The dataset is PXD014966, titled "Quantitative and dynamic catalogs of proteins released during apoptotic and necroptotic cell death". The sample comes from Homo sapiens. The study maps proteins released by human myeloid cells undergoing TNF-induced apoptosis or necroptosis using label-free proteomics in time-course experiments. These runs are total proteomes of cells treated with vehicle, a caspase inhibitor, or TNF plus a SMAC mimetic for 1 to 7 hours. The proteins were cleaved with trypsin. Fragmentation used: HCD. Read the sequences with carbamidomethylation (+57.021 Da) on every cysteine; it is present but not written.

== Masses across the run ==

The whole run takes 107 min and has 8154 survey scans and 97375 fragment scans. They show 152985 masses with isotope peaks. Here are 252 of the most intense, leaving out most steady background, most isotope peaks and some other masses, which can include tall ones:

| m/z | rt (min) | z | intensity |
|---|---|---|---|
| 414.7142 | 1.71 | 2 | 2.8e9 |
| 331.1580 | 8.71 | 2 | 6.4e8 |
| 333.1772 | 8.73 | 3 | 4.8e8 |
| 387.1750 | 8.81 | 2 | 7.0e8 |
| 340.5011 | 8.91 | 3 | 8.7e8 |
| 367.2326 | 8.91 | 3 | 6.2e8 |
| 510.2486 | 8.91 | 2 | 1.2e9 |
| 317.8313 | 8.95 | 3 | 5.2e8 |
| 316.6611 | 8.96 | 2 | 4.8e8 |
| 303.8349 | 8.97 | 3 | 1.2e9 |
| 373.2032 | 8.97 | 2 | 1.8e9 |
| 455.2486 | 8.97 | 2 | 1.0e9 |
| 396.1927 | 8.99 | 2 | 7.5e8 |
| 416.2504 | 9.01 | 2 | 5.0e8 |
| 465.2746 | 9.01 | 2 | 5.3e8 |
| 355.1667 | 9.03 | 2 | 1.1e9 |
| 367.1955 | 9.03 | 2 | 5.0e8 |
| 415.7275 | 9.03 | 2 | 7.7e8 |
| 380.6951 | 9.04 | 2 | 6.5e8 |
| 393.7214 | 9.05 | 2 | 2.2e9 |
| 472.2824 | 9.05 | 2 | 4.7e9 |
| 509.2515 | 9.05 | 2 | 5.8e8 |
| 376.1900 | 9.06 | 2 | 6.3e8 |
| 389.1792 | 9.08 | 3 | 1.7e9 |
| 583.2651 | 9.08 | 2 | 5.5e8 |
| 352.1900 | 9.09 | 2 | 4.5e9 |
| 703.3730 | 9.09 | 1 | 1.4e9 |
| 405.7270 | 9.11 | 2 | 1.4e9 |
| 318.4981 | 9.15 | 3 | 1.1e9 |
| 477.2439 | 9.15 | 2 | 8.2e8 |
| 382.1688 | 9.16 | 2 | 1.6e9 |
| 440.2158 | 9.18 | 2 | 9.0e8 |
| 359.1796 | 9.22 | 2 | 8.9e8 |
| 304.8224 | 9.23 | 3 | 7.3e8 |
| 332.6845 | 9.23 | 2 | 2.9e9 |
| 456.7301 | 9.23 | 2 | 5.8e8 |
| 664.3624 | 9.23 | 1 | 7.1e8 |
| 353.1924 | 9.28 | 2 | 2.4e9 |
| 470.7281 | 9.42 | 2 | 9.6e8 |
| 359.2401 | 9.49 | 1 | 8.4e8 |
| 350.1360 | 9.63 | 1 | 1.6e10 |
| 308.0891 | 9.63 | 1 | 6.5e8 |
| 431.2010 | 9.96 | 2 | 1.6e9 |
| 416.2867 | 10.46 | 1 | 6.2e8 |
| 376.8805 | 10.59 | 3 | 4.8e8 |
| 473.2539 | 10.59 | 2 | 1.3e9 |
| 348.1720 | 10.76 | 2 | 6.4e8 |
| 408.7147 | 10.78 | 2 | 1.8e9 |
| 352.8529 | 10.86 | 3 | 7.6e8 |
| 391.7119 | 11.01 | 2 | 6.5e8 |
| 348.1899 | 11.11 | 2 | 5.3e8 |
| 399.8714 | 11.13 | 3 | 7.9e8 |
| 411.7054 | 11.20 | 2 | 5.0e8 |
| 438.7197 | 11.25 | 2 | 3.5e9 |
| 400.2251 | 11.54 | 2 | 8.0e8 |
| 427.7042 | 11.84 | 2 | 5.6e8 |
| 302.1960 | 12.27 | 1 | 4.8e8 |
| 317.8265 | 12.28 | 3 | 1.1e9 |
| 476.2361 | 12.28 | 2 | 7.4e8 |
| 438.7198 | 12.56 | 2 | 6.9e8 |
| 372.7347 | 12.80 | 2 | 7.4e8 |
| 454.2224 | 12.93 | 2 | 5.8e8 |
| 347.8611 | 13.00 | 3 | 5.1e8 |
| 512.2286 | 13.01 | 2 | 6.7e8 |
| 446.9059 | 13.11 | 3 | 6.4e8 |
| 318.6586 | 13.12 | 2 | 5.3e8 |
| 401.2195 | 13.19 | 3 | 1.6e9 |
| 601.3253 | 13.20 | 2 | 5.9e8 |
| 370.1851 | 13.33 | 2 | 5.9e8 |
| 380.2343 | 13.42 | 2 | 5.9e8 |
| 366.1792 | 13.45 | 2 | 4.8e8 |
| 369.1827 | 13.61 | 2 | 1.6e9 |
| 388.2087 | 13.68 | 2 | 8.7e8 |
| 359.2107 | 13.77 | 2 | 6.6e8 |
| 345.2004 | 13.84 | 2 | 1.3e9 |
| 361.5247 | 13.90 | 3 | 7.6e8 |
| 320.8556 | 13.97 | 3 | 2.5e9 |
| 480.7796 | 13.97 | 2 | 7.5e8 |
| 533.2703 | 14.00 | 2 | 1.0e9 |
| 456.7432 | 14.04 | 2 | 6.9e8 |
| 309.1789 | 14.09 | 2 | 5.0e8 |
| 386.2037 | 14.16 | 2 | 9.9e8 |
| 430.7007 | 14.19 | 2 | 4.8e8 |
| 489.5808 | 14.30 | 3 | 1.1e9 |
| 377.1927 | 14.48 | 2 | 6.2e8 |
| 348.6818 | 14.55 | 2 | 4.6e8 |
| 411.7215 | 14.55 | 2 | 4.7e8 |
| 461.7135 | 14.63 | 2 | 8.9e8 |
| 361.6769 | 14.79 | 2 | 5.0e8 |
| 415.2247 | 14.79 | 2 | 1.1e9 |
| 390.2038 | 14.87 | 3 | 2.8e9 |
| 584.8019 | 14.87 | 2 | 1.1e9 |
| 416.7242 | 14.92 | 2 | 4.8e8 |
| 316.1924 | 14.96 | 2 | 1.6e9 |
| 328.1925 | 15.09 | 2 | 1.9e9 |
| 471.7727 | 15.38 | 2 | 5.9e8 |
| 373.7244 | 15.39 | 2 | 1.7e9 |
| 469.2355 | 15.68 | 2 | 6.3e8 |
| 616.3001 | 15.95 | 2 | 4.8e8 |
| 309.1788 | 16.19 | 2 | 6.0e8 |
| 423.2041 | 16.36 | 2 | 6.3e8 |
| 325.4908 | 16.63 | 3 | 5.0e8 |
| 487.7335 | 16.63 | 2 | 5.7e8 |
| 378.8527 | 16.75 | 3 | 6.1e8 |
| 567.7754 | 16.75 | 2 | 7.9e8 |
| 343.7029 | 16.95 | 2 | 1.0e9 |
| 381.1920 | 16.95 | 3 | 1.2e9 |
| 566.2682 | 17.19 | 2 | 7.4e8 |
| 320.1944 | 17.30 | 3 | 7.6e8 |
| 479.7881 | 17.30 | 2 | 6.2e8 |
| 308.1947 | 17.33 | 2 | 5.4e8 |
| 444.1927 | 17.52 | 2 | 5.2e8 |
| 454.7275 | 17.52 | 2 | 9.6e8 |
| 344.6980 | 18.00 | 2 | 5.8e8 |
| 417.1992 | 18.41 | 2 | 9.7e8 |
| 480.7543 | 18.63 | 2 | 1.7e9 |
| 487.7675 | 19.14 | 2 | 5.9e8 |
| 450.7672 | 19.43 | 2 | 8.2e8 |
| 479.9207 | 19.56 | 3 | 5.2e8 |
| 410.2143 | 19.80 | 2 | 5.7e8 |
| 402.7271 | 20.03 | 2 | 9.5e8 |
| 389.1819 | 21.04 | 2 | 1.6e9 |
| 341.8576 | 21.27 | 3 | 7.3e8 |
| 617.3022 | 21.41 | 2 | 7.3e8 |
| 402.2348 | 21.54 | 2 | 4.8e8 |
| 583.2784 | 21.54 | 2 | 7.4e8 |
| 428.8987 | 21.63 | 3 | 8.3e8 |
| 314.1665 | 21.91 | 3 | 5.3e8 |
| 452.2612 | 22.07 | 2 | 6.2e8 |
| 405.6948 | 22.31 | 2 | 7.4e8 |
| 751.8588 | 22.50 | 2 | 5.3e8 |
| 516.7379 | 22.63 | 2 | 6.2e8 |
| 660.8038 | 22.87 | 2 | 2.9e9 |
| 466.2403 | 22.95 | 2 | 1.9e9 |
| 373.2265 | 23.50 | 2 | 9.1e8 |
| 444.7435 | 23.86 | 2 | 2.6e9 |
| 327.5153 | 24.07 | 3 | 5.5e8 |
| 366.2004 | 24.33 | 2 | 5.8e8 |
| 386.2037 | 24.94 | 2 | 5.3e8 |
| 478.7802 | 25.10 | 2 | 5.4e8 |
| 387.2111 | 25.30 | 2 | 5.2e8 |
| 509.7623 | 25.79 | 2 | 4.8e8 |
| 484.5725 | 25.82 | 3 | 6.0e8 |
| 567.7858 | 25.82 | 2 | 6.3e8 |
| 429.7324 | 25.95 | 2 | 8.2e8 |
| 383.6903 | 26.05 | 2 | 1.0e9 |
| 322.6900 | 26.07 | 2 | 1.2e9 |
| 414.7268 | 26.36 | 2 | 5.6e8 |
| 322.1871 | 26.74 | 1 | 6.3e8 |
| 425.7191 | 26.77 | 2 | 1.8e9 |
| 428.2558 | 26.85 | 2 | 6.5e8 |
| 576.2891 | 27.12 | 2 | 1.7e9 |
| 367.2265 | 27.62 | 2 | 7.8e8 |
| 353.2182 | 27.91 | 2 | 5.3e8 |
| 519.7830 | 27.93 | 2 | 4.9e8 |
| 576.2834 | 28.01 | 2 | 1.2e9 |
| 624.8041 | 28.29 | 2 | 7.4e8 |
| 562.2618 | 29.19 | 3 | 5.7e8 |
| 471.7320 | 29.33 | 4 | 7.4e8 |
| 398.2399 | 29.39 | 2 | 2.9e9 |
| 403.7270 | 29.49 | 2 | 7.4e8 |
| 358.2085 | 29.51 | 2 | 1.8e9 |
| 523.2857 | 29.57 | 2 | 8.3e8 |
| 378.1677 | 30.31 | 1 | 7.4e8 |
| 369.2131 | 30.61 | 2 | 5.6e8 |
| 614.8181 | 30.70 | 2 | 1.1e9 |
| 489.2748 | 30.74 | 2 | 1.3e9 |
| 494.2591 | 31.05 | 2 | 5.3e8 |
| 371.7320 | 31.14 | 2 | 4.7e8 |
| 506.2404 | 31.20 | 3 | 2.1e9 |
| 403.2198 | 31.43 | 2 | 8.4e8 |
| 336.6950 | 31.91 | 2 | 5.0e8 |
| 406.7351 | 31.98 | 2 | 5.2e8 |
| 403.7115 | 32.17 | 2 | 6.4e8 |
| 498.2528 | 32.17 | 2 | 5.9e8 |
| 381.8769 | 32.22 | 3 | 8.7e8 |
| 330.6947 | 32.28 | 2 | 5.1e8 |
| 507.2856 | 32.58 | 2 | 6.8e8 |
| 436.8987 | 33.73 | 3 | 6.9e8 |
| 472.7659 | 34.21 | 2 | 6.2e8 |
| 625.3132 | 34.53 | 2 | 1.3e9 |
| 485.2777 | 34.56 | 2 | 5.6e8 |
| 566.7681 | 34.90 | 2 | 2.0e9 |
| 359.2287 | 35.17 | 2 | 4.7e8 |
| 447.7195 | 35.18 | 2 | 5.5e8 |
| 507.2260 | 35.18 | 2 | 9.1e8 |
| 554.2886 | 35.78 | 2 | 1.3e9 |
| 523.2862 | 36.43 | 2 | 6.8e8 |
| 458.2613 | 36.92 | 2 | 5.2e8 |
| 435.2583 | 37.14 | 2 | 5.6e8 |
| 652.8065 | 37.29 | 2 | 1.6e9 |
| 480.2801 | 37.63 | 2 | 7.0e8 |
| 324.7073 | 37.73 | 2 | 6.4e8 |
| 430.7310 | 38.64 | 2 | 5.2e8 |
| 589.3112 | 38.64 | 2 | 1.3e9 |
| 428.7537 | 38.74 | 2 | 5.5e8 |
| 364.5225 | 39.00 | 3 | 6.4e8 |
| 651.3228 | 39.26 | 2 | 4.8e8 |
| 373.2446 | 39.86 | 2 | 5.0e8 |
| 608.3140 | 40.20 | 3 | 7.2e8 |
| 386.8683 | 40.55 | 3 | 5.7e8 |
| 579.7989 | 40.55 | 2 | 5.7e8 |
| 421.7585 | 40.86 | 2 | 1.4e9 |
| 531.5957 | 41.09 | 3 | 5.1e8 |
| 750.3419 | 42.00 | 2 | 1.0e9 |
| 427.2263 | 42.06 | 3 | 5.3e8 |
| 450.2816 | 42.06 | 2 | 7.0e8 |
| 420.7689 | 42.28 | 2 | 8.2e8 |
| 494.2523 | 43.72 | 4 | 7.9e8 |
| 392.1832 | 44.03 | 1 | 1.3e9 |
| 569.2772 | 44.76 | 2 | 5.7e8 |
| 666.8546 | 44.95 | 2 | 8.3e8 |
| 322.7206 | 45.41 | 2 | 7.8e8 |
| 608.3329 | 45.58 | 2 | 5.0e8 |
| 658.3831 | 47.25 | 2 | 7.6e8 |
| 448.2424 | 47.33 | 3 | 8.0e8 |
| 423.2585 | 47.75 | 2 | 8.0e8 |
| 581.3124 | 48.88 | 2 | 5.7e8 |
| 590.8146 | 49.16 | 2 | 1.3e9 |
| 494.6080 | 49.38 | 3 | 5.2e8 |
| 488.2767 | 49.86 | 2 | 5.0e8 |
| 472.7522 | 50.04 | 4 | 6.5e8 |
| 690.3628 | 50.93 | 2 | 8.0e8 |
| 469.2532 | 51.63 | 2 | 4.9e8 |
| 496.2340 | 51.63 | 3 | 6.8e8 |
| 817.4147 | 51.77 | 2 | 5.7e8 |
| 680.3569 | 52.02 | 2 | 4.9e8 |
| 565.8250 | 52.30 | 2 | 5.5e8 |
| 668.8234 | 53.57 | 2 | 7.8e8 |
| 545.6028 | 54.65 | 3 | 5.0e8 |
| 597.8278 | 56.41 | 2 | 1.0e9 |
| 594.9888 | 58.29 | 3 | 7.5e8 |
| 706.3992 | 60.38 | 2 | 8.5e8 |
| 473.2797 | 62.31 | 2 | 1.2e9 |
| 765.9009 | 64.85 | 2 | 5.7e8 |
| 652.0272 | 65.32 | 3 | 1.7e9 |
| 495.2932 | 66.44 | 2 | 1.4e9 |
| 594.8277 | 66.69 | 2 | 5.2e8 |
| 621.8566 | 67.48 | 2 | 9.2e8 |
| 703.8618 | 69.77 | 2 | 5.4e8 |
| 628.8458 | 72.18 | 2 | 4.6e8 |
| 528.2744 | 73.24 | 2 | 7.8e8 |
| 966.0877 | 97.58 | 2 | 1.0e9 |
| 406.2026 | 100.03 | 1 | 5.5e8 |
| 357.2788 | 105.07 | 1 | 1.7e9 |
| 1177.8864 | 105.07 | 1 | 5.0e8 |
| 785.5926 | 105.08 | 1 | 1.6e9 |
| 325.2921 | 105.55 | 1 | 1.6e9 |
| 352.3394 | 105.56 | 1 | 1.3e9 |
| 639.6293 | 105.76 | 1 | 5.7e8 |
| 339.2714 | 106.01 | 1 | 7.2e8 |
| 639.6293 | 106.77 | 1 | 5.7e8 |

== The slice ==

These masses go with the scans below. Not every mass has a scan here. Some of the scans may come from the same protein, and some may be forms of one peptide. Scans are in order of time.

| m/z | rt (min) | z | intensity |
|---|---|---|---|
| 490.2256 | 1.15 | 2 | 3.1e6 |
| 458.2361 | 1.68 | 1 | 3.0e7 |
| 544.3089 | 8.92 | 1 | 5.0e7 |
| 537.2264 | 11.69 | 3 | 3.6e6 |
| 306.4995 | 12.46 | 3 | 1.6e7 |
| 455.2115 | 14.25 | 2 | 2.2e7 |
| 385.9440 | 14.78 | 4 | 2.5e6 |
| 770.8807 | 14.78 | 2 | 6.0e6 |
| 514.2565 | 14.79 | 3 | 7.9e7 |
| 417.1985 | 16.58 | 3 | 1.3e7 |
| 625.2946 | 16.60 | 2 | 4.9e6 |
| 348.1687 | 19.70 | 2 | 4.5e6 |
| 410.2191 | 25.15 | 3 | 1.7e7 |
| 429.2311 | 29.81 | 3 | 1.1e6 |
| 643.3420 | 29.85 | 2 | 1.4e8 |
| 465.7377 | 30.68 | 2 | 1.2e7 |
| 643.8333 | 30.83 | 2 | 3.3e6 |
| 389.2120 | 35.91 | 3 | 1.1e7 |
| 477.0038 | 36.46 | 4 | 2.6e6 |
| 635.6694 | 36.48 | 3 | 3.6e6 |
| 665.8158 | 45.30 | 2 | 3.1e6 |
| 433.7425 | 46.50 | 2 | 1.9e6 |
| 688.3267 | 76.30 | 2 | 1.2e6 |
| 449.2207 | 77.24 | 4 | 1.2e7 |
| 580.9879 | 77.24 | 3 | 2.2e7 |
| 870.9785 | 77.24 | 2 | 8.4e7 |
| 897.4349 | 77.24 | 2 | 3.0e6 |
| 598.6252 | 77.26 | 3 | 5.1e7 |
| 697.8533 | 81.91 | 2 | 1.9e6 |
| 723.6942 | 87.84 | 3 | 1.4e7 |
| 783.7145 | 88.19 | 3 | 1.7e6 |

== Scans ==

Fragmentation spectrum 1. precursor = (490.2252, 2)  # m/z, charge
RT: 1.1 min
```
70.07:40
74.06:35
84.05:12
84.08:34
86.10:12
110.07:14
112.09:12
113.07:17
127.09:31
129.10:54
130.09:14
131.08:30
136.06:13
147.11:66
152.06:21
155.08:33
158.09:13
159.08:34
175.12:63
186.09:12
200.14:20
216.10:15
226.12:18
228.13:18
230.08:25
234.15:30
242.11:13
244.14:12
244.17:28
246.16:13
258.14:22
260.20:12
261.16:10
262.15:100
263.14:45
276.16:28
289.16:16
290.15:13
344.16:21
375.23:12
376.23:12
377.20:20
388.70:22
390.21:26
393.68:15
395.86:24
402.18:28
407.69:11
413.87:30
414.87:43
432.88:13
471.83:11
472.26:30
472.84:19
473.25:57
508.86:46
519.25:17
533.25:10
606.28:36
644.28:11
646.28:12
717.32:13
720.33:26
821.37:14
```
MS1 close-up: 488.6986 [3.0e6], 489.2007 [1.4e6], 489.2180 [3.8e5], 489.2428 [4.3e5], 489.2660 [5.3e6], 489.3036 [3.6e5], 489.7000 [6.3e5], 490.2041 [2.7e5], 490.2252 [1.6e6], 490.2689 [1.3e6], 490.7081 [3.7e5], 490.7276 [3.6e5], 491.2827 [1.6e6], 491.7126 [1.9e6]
Candidate: ASTNSETNR (confidence 99%)
Source protein: Myelin basic protein (MBP, P02686)
Identified fragments: 74.06 imm T; 84.05 imm E-H2O; 112.09 imm R-NH3; 131.08 a2; 158.09 y1-NH3; 159.08 b2; 175.12 y1; 242.11 b3-H2O; 289.16 y2; 390.21 y3; 402.18 y7-H2O++; 519.25 y4; 606.28 y5; 720.33 y6; 821.37 y7

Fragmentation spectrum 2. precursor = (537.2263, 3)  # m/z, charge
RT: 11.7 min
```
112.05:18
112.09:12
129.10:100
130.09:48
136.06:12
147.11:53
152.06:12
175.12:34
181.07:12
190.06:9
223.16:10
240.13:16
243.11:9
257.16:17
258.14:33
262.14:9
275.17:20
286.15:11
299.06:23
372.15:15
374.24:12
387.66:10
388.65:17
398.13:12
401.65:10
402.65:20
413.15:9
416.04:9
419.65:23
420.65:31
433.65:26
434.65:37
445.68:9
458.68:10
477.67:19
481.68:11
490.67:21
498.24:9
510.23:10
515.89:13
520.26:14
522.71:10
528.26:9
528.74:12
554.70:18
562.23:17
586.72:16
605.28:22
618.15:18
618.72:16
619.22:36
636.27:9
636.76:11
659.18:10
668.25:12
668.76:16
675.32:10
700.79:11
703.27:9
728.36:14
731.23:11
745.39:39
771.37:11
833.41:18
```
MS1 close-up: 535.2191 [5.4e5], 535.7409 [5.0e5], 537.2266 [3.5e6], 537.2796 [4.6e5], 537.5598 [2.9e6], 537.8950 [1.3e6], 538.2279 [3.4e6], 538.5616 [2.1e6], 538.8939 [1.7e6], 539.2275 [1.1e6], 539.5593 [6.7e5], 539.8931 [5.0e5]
Candidate: unknown

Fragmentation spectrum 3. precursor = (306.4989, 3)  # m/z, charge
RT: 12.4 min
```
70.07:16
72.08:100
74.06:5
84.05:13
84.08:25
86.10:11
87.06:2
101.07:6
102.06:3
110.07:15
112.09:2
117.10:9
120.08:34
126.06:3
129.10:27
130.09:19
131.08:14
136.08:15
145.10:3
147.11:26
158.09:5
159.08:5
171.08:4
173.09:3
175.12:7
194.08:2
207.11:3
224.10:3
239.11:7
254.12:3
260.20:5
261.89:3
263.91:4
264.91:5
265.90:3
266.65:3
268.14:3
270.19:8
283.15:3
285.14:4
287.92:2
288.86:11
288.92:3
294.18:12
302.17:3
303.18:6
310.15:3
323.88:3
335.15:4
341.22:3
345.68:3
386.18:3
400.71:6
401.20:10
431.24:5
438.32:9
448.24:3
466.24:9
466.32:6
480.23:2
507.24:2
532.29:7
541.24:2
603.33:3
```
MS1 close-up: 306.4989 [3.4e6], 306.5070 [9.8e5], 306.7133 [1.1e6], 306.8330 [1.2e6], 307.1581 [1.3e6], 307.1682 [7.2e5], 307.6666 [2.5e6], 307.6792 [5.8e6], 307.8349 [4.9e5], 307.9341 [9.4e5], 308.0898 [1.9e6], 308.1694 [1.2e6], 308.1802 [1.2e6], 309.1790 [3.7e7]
Candidate: VQSATHFK (confidence 99%)
Source protein: Vacuolar protein sorting-associated protein 4B (VPS4B, O75351) (or a close relative)
Identified fragments: 72.08 imm V; 74.06 y1++; 84.05 imm Q-NH3; 84.08 imm K-NH3; 101.07 imm Q; 110.07 imm H; 120.08 imm F; 129.10 y1-H2O; 130.09 y1-NH3; 131.08 internal SA-CO; 145.10 internal AT-CO; 147.11 y1; 159.08 internal SA; 173.09 internal AT; 239.11 internal TH; 266.65 y4++; 285.14 internal HF; 294.18 y2; 302.17 y5++; 310.15 internal ATH; 345.68 y6++; 386.18 internal THF; 400.71 y7-H2O++; 401.20 y7-NH3++; 431.24 y3; 532.29 y4; 603.33 y5

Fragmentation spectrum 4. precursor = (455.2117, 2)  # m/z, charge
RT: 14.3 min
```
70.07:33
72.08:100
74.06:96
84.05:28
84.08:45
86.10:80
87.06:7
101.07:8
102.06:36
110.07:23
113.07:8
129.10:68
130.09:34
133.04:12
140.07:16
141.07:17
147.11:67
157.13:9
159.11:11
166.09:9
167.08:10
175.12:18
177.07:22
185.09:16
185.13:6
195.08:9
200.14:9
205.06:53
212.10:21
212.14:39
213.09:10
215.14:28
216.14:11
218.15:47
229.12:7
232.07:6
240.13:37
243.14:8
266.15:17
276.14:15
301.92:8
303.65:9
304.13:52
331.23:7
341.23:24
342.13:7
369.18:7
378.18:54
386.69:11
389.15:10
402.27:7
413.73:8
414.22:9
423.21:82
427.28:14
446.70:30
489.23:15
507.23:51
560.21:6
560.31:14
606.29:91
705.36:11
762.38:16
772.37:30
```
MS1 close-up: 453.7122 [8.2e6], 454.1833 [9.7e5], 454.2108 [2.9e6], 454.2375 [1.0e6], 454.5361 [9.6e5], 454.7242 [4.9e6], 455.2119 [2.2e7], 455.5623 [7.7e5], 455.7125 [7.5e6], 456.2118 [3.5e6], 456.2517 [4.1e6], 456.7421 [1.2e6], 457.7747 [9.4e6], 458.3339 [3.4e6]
Candidate: M(ox)GVVECAK (confidence 99%)
Source protein: Proliferation-associated protein 2G4 (PA2G4, Q9UQ80)
Identified fragments: 72.08 imm V; 84.05 imm E-H2O; 84.08 imm K-NH3; 102.06 imm E; 129.10 y1-H2O; 130.09 y1-NH3; 133.04 imm C(cam); 141.07 b2-CH4SO; 147.11 y1; 177.07 a2; 200.14 y2-H2O; 205.06 b2; 218.15 y2; 240.13 b3-CH4SO; 276.14 a3; 303.65 y5++; 304.13 b3; 378.18 y3; 389.15 internal VEC; 423.21 precursor-CH4SO++; 446.70 precursor-NH3++; 507.23 y4; 606.29 y5; 705.36 y6; 762.38 y7

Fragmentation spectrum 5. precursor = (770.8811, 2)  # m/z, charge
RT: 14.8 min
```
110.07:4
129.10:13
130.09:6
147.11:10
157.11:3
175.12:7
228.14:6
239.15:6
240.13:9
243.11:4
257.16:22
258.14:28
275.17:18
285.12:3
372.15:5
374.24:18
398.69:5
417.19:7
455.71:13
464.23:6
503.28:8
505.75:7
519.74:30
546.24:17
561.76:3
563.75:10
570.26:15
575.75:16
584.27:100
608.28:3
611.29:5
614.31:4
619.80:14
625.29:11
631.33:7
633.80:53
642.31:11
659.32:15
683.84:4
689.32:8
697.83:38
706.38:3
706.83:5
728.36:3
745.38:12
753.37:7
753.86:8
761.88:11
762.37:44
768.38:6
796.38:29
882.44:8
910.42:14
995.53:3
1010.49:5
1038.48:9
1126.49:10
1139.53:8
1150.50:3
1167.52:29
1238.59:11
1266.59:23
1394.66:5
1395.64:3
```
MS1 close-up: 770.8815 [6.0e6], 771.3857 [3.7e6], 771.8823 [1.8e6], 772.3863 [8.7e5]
Candidate: RMEELHNQEVQK (confidence 99%)
Source protein: Non-POU domain-containing octamer-binding protein (NONO, Q15233)
Identified fragments: 110.07 imm H; 129.10 y1-H2O; 130.09 y1-NH3; 147.11 y1; 228.14 internal VQ; 243.11 internal NQ; 257.16 y2-H2O; 258.14 y2-NH3; 275.17 y2; 372.15 internal NQE; 374.24 y3; 398.69 b6++; 417.19 b3; 455.71 b7++; 503.28 y4; 519.74 b8++; 546.24 b4; 575.75 b9-NH3++; 584.27 b9++; 614.31 y5-NH3; 625.29 b10-NH3++; 633.80 b10++; 659.32 b5; 689.32 b11-NH3++; 697.83 b11++; 728.36 y6-NH3; 745.38 y6; 761.88 precursor-H2O++; 762.37 precursor-NH3++; 768.38 a6; 796.38 b6; 882.44 y7; 910.42 b7; 995.53 y8; 1010.49 a8; 1038.48 b8; 1139.53 a9; 1150.50 b9-NH3; 1167.52 b9; 1238.59 a10; 1266.59 b10; 1394.66 b11

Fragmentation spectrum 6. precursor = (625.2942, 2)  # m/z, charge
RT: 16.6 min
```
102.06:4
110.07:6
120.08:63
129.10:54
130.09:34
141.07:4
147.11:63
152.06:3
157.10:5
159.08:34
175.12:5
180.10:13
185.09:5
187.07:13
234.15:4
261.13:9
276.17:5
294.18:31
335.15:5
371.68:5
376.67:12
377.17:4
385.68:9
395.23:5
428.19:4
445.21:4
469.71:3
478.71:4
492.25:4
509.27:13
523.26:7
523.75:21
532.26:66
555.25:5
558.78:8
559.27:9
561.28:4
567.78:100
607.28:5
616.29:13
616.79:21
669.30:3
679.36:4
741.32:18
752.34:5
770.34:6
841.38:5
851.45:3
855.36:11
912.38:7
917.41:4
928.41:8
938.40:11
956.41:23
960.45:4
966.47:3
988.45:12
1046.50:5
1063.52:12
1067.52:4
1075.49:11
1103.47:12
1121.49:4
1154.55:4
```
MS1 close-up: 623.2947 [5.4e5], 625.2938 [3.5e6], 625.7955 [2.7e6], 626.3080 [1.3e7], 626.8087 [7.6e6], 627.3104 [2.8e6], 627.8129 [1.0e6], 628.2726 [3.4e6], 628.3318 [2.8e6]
Candidate: DAPGREDNTFK (confidence 99%)
Source protein: Myelin basic protein (MBP, P02686)
Identified fragments: 102.06 imm E; 120.08 imm F; 129.10 y1-H2O; 130.09 y1-NH3; 147.11 y1; 159.08 a2; 187.07 b2; 276.17 y2-H2O; 294.18 y2; 395.23 y3; 428.19 b8++; 469.71 b9-H2O++; 478.71 b9++; 492.25 y4-NH3; 509.27 y4; 523.26 y9-H2O++; 523.75 y9-NH3++; 532.26 y9++; 555.25 internal PGRED; 558.78 y10-H2O++; 559.27 y10-NH3++; 567.78 y10++; 607.28 y5-NH3; 616.29 precursor-H2O++; 616.79 precursor-NH3++; 669.30 internal PGREDN; 741.32 b7; 855.36 b8; 928.41 a9; 938.40 b9-H2O; 956.41 b9; 966.47 y8; 1046.50 y9-NH3; 1063.52 y9; 1075.49 a10; 1103.47 b10

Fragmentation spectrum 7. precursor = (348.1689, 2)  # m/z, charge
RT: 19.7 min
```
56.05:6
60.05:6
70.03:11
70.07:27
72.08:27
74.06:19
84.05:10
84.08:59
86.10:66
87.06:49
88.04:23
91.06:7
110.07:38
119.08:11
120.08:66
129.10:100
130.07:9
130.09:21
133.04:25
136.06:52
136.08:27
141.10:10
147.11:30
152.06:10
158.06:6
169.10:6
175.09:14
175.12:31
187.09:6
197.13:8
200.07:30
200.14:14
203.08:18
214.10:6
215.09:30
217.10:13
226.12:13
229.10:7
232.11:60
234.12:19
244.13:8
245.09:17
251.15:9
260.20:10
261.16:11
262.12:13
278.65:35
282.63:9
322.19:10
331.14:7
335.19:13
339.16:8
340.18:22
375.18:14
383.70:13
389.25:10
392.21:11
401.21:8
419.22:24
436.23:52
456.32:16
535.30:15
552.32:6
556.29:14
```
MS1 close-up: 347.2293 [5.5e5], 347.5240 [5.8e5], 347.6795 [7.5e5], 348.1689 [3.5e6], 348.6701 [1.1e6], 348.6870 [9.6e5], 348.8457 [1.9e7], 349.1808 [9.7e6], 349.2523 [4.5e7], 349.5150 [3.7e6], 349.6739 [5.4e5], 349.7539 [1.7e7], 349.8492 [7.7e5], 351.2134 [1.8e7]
Candidate: no peptide assigned

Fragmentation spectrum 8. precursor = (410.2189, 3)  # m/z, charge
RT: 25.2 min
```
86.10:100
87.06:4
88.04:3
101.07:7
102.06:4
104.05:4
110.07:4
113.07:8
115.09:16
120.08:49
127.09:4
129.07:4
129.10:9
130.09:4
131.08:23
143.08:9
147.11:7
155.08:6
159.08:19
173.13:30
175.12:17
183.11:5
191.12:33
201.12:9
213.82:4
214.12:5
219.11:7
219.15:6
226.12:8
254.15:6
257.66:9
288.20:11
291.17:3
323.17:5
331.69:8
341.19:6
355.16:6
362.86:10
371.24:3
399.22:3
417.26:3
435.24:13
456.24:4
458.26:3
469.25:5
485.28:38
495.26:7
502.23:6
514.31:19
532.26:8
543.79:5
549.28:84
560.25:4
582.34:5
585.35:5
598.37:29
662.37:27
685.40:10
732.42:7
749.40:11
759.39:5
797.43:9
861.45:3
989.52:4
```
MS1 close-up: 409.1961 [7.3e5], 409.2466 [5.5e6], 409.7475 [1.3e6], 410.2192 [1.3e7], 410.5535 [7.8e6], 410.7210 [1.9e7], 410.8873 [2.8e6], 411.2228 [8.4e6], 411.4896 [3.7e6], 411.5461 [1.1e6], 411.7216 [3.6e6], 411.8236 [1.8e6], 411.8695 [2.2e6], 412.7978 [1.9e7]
Candidate: AAPGAEFAPNKR (confidence 99%)
Source protein: Non-POU domain-containing octamer-binding protein (NONO, Q15233)
Identified fragments: 87.06 imm N; 102.06 imm E; 115.09 a2; 120.08 imm F; 143.08 b2; 175.12 y1; 257.66 y4++; 362.86 y10+++; 417.26 y3; 495.26 y9++; 514.31 y4; 543.79 y10++; 585.35 y5; 732.42 y6; 989.52 y9

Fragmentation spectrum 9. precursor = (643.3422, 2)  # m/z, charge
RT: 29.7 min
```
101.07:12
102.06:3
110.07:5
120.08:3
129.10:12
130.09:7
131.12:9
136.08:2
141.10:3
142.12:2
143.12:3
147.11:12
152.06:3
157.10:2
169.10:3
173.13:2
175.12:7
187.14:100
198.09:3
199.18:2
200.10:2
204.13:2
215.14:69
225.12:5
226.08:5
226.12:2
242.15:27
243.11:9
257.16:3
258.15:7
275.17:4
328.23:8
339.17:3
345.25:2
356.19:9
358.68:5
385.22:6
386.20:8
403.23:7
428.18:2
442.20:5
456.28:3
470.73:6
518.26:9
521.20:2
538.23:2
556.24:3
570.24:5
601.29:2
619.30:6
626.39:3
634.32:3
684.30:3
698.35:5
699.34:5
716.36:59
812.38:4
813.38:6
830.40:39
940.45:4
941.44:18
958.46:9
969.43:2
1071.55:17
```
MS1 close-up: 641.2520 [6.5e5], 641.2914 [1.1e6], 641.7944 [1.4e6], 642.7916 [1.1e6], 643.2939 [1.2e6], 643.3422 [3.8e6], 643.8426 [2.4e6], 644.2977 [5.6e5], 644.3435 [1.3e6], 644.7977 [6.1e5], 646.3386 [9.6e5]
Candidate: TIIQNPTDQQK (confidence 99%)
Source protein: Proliferation-associated protein 2G4 (PA2G4, Q9UQ80)
Identified fragments: 101.07 imm Q; 129.10 y1-H2O; 130.09 y1-NH3; 147.11 y1; 187.14 a2; 215.14 b2; 242.15 internal IQ; 243.11 internal QN; 257.16 y2-H2O; 258.15 y2-NH3; 275.17 y2; 328.23 b3; 356.19 internal IQN; 358.68 y6++; 385.22 y3-H2O; 386.20 y3-NH3; 403.23 y3; 428.18 internal NPTD; 442.20 internal PTDQ; 456.28 b4; 470.73 y8-H2O++; 518.26 y4; 601.29 y5-H2O; 619.30 y5; 698.35 y6-H2O; 699.34 y6-NH3; 716.36 y6; 812.38 y7-H2O; 813.38 y7-NH3; 830.40 y7; 940.45 y8-H2O; 941.44 y8-NH3; 958.46 y8; 1071.55 y9

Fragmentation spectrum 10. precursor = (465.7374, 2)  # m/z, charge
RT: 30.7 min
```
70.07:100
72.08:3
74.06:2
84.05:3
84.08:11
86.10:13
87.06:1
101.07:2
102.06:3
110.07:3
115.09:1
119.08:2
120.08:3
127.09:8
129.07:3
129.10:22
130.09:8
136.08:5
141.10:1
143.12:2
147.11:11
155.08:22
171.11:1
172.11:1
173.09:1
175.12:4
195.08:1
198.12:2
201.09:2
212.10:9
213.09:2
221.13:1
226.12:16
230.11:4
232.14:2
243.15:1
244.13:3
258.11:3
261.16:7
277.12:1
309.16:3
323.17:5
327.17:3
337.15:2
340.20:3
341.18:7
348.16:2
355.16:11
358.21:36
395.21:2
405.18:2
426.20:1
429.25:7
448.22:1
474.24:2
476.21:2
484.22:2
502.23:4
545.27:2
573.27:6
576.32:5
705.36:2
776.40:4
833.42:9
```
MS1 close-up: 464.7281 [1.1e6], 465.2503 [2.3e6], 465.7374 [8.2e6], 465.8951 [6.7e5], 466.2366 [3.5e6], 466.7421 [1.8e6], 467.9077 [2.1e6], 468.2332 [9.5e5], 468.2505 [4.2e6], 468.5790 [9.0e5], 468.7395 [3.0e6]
Candidate: PGAEFAPNK (confidence 99%)
Source protein: Non-POU domain-containing octamer-binding protein (NONO, Q15233)
Identified fragments: 70.07 imm P; 84.05 imm E-H2O; 84.08 imm K-NH3; 87.06 imm N; 101.07 internal GA-CO; 102.06 imm E; 120.08 imm F; 127.09 a2; 129.07 internal GA; 129.10 y1-H2O; 130.09 y1-NH3; 147.11 y1; 155.08 b2; 173.09 internal AE-CO; 198.12 a3; 201.09 internal AE; 212.10 internal PN; 226.12 b3; 243.15 y2-H2O; 244.13 y2-NH3; 258.11 internal GAE; 261.16 y2; 277.12 internal EF; 327.17 a4; 337.15 b4-H2O; 340.20 y3-H2O; 341.18 y3-NH3; 348.16 internal AEF; 355.16 b4; 358.21 y3; 405.18 internal GAEF; 429.25 y4; 474.24 a5; 484.22 b5-H2O; 502.23 b5; 545.27 a6; 573.27 b6; 576.32 y5; 705.36 y6; 776.40 y7; 833.42 y8

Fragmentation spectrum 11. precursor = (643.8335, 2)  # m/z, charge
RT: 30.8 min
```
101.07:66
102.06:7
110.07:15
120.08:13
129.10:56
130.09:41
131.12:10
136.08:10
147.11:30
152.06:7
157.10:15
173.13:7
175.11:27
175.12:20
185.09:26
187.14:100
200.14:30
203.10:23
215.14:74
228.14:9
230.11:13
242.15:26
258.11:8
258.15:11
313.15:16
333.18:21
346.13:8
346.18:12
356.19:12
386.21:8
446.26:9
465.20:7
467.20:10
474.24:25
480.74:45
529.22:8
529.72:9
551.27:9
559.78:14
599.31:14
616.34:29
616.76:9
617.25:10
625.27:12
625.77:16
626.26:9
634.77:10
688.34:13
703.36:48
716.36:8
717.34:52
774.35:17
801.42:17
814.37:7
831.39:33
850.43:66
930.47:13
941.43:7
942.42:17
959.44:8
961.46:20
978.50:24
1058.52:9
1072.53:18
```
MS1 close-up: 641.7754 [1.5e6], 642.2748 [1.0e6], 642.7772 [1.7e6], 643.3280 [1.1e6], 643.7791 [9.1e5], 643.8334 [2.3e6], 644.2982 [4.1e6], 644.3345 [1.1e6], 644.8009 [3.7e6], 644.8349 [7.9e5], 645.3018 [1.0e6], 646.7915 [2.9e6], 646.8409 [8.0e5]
Candidate: TIIQNPTDQ(deam)QK (confidence 45%); alternatively TIIQNPTDQQ(deam)K (confidence 45%)
The peaks do not settle the modification site.
Source protein: Proliferation-associated protein 2G4 (PA2G4, Q9UQ80)
Identified fragments, assuming the first: 101.07 imm Q; 129.10 y1-H2O; 130.09 y1-NH3; 147.11 y1; 187.14 a2; 215.14 b2; 258.15 y2-NH3; 313.15 internal NPT; 356.19 internal IQN; 386.21 y3-H2O; 717.34 y6; 831.39 y7; 941.43 y8-H2O; 942.42 y8-NH3; 959.44 y8; 1072.53 y9

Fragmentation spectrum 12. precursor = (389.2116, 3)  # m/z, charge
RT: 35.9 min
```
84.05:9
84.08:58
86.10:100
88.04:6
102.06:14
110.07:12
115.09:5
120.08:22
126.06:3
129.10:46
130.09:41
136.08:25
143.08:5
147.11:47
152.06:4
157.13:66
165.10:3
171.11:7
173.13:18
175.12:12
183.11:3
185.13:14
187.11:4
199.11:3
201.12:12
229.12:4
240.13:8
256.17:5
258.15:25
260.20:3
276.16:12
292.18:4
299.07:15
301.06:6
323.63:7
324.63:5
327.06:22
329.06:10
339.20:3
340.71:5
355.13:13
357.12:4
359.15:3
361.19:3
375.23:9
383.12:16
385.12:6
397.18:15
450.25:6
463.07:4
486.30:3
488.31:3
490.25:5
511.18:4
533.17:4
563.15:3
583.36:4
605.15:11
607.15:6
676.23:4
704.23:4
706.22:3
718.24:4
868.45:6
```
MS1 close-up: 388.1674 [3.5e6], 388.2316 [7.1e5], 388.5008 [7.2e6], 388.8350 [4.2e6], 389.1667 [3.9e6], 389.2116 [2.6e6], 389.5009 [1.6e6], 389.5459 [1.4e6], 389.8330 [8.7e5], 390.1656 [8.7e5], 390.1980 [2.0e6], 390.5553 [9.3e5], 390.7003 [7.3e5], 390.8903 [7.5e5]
Candidate: PTVNEHDLLK (confidence 85%); alternatively another sequence or form (confidence 15%)
Source protein: Vacuolar protein sorting-associated protein 4B (VPS4B, O75351)
Identified fragments: 84.05 imm E-H2O; 84.08 imm K-NH3; 86.10 imm L/I; 88.04 imm D; 102.06 imm E; 110.07 imm H; 129.10 y1-H2O; 130.09 y1-NH3; 147.11 y1; 171.11 a2; 199.11 b2; 260.20 y2; 397.18 b7++; 488.31 y4; 868.45 y7

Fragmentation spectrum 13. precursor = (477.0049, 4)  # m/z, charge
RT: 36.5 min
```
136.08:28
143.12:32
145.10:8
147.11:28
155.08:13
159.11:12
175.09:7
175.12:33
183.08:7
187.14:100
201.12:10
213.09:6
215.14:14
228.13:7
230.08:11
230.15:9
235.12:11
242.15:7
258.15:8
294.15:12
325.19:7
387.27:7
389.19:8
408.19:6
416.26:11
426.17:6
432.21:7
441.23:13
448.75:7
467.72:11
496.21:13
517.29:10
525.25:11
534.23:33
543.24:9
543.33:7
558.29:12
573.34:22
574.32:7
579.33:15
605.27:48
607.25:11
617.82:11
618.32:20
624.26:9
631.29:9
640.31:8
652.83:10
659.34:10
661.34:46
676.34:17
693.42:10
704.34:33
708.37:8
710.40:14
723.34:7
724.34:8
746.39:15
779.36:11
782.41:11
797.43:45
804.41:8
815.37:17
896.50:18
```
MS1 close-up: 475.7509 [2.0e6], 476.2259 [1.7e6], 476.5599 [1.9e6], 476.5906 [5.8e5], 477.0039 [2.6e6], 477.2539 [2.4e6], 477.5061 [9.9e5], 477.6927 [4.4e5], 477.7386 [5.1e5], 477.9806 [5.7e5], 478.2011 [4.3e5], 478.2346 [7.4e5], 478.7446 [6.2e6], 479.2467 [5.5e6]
Candidate: TLQAGLSSNHVSHGEVLR (confidence 99%)
Source protein: Elongator complex protein 1 (ELP1, O95163)
Identified fragments: 175.12 y1; 187.14 a2; 215.14 b2; 242.15 internal AGL; 258.15 internal GLS; 325.19 b3-H2O; 387.27 y3; 426.17 internal SSNH; 441.23 y12+++; 448.75 y8++; 517.29 y9++; 573.34 y5; 617.82 y11++; 652.83 y12-NH3++; 661.34 y12++; 710.40 y6; 746.39 y14++; 797.43 y7; 896.50 y8
Apparently also in the isolation window: RFDDAVVQSDM(ox)K, 3+, precursor 476.23. Ions: 147.11 y1; 294.15 y2; 496.21 y4; 534.23 b4; 605.27 b5; 624.26 y5; 704.34 b6; 723.34 y6

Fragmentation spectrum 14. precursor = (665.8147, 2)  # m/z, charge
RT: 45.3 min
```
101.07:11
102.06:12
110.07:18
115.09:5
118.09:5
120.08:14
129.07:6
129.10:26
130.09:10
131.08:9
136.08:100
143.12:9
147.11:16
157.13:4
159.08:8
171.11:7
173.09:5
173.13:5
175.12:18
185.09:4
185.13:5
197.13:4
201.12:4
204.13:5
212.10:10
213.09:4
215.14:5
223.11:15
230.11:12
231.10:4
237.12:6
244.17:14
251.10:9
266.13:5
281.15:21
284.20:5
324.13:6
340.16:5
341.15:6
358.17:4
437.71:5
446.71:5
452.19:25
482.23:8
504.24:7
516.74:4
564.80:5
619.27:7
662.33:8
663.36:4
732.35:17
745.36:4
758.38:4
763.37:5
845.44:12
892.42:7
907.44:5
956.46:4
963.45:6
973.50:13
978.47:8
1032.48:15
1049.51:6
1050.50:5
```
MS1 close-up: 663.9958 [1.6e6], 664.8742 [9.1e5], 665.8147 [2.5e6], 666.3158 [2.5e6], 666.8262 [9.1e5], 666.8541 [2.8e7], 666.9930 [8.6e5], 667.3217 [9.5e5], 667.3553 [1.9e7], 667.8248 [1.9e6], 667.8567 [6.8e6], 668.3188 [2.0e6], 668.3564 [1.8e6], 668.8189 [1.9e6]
Candidate: ADHQPLTEASYV (confidence 99%)
Source protein: Small ribosomal subunit protein uS2 (RPSA, P08865) (or a close relative)
Identified fragments: 101.07 imm Q; 102.06 imm E; 110.07 imm H; 118.09 y1; 136.08 imm Y; 159.08 a2; 197.13 internal LT-H2O; 213.09 internal TE-H2O; 215.14 internal LT; 223.11 internal SY-CO; 231.10 internal TE; 251.10 internal SY; 266.13 internal HQ; 281.15 y2; 324.13 b3; 437.71 b8-H2O++; 446.71 b8++; 452.19 b4; 482.23 b9++; 516.74 b10-H2O++; 662.33 b6; 745.36 b7-H2O; 763.37 b7; 892.42 b8; 963.45 b9; 1032.48 b10-H2O; 1050.50 b10

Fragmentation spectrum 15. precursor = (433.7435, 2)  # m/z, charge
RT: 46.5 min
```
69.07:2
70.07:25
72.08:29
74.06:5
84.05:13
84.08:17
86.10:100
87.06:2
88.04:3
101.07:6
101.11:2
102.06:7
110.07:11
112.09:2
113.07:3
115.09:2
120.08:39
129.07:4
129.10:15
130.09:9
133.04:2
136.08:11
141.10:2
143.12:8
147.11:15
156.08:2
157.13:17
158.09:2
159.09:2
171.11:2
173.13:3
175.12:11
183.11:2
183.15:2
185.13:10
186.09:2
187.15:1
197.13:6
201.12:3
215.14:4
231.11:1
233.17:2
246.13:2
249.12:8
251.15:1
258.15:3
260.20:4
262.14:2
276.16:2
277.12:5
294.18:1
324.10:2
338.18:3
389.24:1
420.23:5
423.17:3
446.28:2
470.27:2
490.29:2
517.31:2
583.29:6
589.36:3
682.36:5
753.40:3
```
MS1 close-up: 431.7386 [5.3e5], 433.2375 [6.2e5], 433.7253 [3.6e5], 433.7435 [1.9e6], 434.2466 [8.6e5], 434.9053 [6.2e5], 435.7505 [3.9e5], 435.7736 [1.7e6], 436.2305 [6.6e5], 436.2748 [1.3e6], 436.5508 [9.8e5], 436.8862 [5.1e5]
Candidate: LAVYCLK (confidence 99%)
Source protein: DNA polymerase delta catalytic subunit (POLD1, P28340)
Identified fragments: 72.08 imm V; 84.08 imm K-NH3; 86.10 imm L/I; 101.11 imm K; 129.10 y1-H2O; 130.09 y1-NH3; 133.04 imm C(cam); 136.08 imm Y; 143.12 internal AV-CO; 147.11 y1; 157.13 a2; 171.11 internal AV; 185.13 b2; 260.20 y2; 324.10 internal YC; 420.23 y3; 423.17 internal VYC; 583.29 y4; 682.36 y5; 753.40 y6

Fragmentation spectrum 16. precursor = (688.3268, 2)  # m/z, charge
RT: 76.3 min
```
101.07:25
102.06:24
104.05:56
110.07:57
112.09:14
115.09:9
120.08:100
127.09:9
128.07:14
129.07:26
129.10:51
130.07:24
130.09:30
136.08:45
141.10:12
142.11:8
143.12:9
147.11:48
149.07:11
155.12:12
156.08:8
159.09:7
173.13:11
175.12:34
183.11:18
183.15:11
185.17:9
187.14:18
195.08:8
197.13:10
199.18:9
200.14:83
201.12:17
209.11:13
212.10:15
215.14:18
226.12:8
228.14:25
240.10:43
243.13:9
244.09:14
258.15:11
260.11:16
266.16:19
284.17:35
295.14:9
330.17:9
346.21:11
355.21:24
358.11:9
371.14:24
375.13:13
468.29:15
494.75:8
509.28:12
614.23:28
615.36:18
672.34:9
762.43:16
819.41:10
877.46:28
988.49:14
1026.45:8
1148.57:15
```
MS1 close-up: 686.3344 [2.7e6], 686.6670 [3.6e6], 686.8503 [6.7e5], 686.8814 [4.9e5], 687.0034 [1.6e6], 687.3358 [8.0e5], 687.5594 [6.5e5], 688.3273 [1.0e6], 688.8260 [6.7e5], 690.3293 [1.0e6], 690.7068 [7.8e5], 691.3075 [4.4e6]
Candidate: (pyro)-QQMQDFFLAHK (confidence 99%)
Source protein: Serrate RNA effector molecule homolog (SRRT, Q9BXP5)
Identified fragments: 101.07 imm Q; 104.05 imm M; 110.07 imm H; 120.08 imm F; 129.10 y1-H2O; 130.09 y1-NH3; 147.11 y1; 209.11 internal AH; 212.10 a2; 240.10 b2; 244.09 internal QD; 260.11 internal QM; 266.16 y2-H2O; 284.17 y2; 355.21 y3; 371.14 b3; 375.13 internal MQD; 468.29 y4; 494.75 y8-NH3++; 614.23 b5; 615.36 y5; 762.43 y6; 877.46 y7; 988.49 y8-NH3

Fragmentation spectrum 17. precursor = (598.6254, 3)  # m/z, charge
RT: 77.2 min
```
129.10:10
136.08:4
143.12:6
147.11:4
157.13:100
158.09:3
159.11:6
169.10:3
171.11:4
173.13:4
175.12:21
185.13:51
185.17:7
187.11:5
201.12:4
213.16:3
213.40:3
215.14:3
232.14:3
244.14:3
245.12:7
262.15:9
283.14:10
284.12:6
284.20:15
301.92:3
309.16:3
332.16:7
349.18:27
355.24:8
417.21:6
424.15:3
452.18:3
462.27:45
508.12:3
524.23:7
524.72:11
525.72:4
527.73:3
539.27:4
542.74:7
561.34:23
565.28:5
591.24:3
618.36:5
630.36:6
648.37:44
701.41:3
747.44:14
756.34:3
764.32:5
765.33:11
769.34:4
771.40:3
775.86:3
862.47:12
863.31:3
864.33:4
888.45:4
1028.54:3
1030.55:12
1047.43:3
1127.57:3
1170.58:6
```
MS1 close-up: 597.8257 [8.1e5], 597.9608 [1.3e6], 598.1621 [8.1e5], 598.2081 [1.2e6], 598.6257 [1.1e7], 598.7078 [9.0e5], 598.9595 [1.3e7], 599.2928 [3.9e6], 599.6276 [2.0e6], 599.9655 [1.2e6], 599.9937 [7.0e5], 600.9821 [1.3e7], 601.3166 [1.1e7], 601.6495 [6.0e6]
Candidate: AIVAIENPADVSVISSR plus an iron(III) ion in place of three protons (+52.911 Da), site not determined (confidence 90%)
Source protein: Small ribosomal subunit protein uS2 (RPSA, P08865) (or a close relative)
Identified fragments: 143.12 internal VA-CO; 157.13 a2; 158.09 y1-NH3; 159.11 internal VS-CO; 169.10 internal PA; 171.11 internal VA; 173.13 internal IS-CO; 175.12 y1; 185.13 b2; 185.17 internal IV-CO; 187.11 internal VS; 201.12 internal IS; 213.16 internal IV; 244.14 y2-H2O; 245.12 y2-NH3; 262.15 y2; 284.12 internal PAD; 284.20 b3; 332.16 y3-NH3; 349.18 y3; 355.24 b4; 462.27 y4; 561.34 y5; 630.36 y6-H2O; 648.37 y6; 747.44 y7; 764.32 b7; 862.47 y8; 1030.55 y10; 1047.43 b10; 1127.57 y11-NH3

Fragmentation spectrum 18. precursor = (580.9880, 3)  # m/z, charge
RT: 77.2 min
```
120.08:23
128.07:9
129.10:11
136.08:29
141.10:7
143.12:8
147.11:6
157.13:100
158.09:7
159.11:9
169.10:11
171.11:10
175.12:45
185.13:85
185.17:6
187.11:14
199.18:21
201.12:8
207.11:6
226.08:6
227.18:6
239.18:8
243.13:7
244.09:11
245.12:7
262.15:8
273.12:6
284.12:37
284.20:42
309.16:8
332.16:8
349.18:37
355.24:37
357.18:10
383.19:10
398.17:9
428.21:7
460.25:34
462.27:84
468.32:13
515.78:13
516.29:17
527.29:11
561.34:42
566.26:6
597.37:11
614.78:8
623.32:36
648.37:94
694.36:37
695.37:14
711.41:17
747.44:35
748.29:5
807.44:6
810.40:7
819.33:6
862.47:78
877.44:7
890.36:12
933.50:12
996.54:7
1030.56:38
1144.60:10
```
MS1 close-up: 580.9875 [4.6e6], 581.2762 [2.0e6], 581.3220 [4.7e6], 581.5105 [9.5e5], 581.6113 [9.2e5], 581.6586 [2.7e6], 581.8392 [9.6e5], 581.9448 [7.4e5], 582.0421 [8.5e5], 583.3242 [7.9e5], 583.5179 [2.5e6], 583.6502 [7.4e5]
Compared with scan 17, this peptide measures about 52.91 Da lighter. Shared peaks include that scan's y2, y3, y4, y5, y6, y7, y8 and y10.
Candidate: AIVAIENPADVSVISSR (confidence 99%)
Source protein: Small ribosomal subunit protein uS2 (RPSA, P08865) (or a close relative)
Identified fragments: 141.10 internal PA-CO; 143.12 internal VA-CO; 157.13 a2; 158.09 y1-NH3; 159.11 internal VS-CO; 169.10 internal PA; 171.11 internal VA; 175.12 y1; 185.13 b2; 187.11 internal VS; 201.12 internal IS; 226.08 internal EN-H2O; 243.13 internal IE; 244.09 internal EN; 245.12 y2-NH3; 262.15 y2; 284.12 internal PAD; 284.20 b3; 332.16 y3-NH3; 349.18 y3; 355.24 b4; 357.18 internal IEN; 383.19 internal PADV; 398.17 internal NPAD; 428.21 internal AIEN; 462.27 y4; 468.32 b5; 515.78 y10++; 561.34 y5; 597.37 b6; 648.37 y6; 747.44 y7; 862.47 y8; 933.50 y9; 1030.56 y10; 1144.60 y11

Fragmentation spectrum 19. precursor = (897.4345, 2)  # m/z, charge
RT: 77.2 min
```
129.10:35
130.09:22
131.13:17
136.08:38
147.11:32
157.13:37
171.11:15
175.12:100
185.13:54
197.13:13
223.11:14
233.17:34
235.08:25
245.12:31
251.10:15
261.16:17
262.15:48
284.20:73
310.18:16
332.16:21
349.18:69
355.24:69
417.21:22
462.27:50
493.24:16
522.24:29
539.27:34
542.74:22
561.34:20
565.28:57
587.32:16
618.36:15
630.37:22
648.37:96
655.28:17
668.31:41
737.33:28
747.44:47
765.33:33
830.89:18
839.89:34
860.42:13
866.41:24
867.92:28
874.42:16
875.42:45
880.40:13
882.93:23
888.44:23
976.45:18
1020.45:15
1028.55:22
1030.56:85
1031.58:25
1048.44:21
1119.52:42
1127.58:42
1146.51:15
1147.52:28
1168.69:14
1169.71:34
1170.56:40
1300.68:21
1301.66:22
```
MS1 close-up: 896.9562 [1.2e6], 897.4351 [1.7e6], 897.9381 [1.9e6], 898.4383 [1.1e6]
The same neutral mass as scan 17, at another charge and at about the same time. Recurring here: scan 17's y1, y2, y3, y4, y5, y6, y7 and y10.
Candidate: AIVAIENPADVSVISSR + an iron(III) ion in place of three protons (+52.911 Da) (site open) (confidence 90%)
Source protein: Small ribosomal subunit protein uS2 (RPSA, P08865) (or a close relative)
Identified fragments: 157.13 a2; 171.11 internal VA; 175.12 y1; 185.13 b2; 245.12 y2-NH3; 262.15 y2; 284.20 b3; 332.16 y3-NH3; 349.18 y3; 355.24 b4; 462.27 y4; 561.34 y5; 630.37 y6-H2O; 648.37 y6; 747.44 y7; 888.44 precursor-H2O++; 1030.56 y10; 1127.58 y11-NH3; 1146.51 b11

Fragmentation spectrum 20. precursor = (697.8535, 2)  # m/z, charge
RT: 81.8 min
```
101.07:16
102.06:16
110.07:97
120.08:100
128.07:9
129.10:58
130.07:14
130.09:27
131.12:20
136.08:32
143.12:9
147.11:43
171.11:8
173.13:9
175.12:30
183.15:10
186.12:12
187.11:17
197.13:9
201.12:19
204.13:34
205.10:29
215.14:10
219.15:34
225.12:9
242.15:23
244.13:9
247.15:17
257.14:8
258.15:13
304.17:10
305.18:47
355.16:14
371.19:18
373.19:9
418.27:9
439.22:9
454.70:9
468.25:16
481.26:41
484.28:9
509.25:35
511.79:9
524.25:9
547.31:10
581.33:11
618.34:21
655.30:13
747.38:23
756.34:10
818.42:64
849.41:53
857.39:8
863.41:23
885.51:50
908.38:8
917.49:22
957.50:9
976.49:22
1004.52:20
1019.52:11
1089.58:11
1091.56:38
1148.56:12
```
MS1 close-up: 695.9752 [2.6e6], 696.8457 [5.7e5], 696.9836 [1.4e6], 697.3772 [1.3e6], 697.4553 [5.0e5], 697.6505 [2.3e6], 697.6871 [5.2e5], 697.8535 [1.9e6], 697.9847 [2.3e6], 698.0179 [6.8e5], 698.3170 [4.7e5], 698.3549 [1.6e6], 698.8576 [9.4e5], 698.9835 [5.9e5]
Candidate: FGVSSVAEAMALGR (confidence 90%)
Source protein: DNA polymerase delta catalytic subunit (POLD1, P28340)
Identified fragments: 102.06 imm E; 120.08 imm F; 175.12 y1; 205.10 b2; 242.15 internal ALG; 244.13 internal GVS; 258.15 internal SVA; 304.17 b3; 371.19 internal VAEA; 373.19 b4-H2O; 547.31 y5; 618.34 y6; 747.38 y7; 818.42 y8; 917.49 y9; 1004.52 y10; 1091.56 y11

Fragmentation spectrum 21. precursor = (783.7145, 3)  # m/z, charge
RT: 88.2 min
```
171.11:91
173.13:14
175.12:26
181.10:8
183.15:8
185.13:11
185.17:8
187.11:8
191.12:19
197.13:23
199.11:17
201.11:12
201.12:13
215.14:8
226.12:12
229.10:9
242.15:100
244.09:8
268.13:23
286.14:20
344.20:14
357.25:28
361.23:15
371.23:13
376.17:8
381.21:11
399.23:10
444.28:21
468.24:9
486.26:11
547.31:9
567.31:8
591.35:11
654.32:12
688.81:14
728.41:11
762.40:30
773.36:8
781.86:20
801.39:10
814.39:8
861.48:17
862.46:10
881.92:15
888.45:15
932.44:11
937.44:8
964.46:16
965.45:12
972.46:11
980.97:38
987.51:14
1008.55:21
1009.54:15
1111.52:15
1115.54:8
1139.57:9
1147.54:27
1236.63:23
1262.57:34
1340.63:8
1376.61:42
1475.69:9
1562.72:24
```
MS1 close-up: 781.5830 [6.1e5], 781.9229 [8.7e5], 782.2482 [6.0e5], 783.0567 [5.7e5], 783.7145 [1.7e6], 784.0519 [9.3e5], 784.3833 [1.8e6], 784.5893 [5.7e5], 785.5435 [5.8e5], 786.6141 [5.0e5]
Candidate: GIAFPTSISVNN(deam)CVCHFSPLK (confidence 90%); alternatively GIAFPTSISVN(deam)NCVCHFSPLK (confidence 10%)
The peaks do not settle the modification site.
Source protein: Proliferation-associated protein 2G4 (PA2G4, Q9UQ80)
Identified fragments, assuming the first: 171.11 b2; 173.13 internal SI-CO; 181.10 internal PT-H2O; 185.13 internal IA; 187.11 internal SV; 199.11 internal PT; 201.12 internal SI; 242.15 b3; 268.13 internal PTS-H2O; 286.14 internal PTS; 357.25 y3; 399.23 internal PTSI; 444.28 y4; 486.26 internal PTSIS; 591.35 y5; 688.81 y11++; 728.41 y6; 773.36 y13-NH3++; 781.86 y13++; 881.92 y15++; 888.45 y7; 932.44 y16++; 972.46 y17-NH3++; 980.97 y17++; 987.51 y8; 1147.54 y9; 1262.57 y10; 1376.61 y11; 1475.69 y12; 1562.72 y13

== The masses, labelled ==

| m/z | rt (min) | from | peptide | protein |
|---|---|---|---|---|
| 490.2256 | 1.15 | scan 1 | ASTNSETNR | MBP |
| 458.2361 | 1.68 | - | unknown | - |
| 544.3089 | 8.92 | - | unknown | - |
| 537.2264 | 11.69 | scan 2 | unknown | - |
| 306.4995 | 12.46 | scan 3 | VQSATHFK | VPS4B (or a close relative) |
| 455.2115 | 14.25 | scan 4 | M(ox)GVVECAK | PA2G4 |
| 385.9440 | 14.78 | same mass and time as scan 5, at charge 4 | RMEELHNQEVQK | NONO |
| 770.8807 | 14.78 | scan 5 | RMEELHNQEVQK | NONO |
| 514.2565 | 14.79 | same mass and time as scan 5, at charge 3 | RMEELHNQEVQK | NONO |
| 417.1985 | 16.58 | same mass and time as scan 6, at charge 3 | DAPGREDNTFK | MBP |
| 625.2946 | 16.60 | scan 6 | DAPGREDNTFK | MBP |
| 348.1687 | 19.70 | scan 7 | unknown | - |
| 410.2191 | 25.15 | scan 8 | AAPGAEFAPNKR | NONO |
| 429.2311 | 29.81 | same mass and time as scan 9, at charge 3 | TIIQNPTDQQK | PA2G4 |
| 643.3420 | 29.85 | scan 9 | TIIQNPTDQQK | PA2G4 |
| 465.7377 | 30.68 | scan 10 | PGAEFAPNK | NONO |
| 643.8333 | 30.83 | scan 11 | TIIQNPTDQ(deam)QK (site uncertain) | PA2G4 |
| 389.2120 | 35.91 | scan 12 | PTVNEHDLLK | VPS4B |
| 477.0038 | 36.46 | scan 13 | TLQAGLSSNHVSHGEVLR | ELP1 |
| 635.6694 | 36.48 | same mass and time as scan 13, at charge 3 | TLQAGLSSNHVSHGEVLR | ELP1 |
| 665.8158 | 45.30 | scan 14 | ADHQPLTEASYV | RPSA (or a close relative) |
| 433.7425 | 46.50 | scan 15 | LAVYCLK | POLD1 |
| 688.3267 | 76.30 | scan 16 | (pyro)-QQMQDFFLAHK | SRRT |
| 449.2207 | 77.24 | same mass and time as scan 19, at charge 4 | AIVAIENPADVSVISSR and an iron(III) ion in place of three protons (+52.911 Da), position not fixed by the fragments | RPSA (or a close relative) |
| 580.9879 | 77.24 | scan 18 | AIVAIENPADVSVISSR | RPSA (or a close relative) |
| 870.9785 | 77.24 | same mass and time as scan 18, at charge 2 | AIVAIENPADVSVISSR | RPSA (or a close relative) |
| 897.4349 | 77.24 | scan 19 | AIVAIENPADVSVISSR with an iron(III) ion in place of three protons (+52.911 Da); the site is not settled | RPSA (or a close relative) |
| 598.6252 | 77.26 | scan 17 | AIVAIENPADVSVISSR + an iron(III) ion in place of three protons (+52.911 Da) (site open) | RPSA (or a close relative) |
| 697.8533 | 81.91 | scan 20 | FGVSSVAEAMALGR | POLD1 |
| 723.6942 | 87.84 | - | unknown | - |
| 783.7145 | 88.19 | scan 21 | GIAFPTSISVNN(deam)CVCHFSPLK (site uncertain) | PA2G4 |

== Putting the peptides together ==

- Scans 1 and 6: 2 peptides of Myelin basic protein (MBP, P02686). These scans cover residues 15-23 and 98-108 of its 304 residues.
- Scans 3 and 12: 2 peptides of Vacuolar protein sorting-associated protein 4B (VPS4B, O75351). These scans cover residues 356-363 and 423-432 of its 444 residues. 1 of the peptides could also come from a close relative.
- Scans 4, 9, 11 and 21: 3 peptides of Proliferation-associated protein 2G4 (PA2G4, Q9UQ80). These scans cover residues 73-93, 200-210 and 291-298 of its 394 residues.
- Scans 5, 8 and 10: 3 peptides of Non-POU domain-containing octamer-binding protein (NONO, Q15233). These scans cover residues 325-336 and 457-468 of its 471 residues.
- Scans 14, 17, 18 and 19: 2 peptides of Small ribosomal subunit protein uS2 (RPSA, P08865). These scans cover residues 64-80 and 129-140 of its 295 residues. Each could also come from a close relative.
- Scans 15 and 20: 2 peptides of DNA polymerase delta catalytic subunit (POLD1, P28340). These scans cover residues 508-514 and 763-776 of its 1107 residues.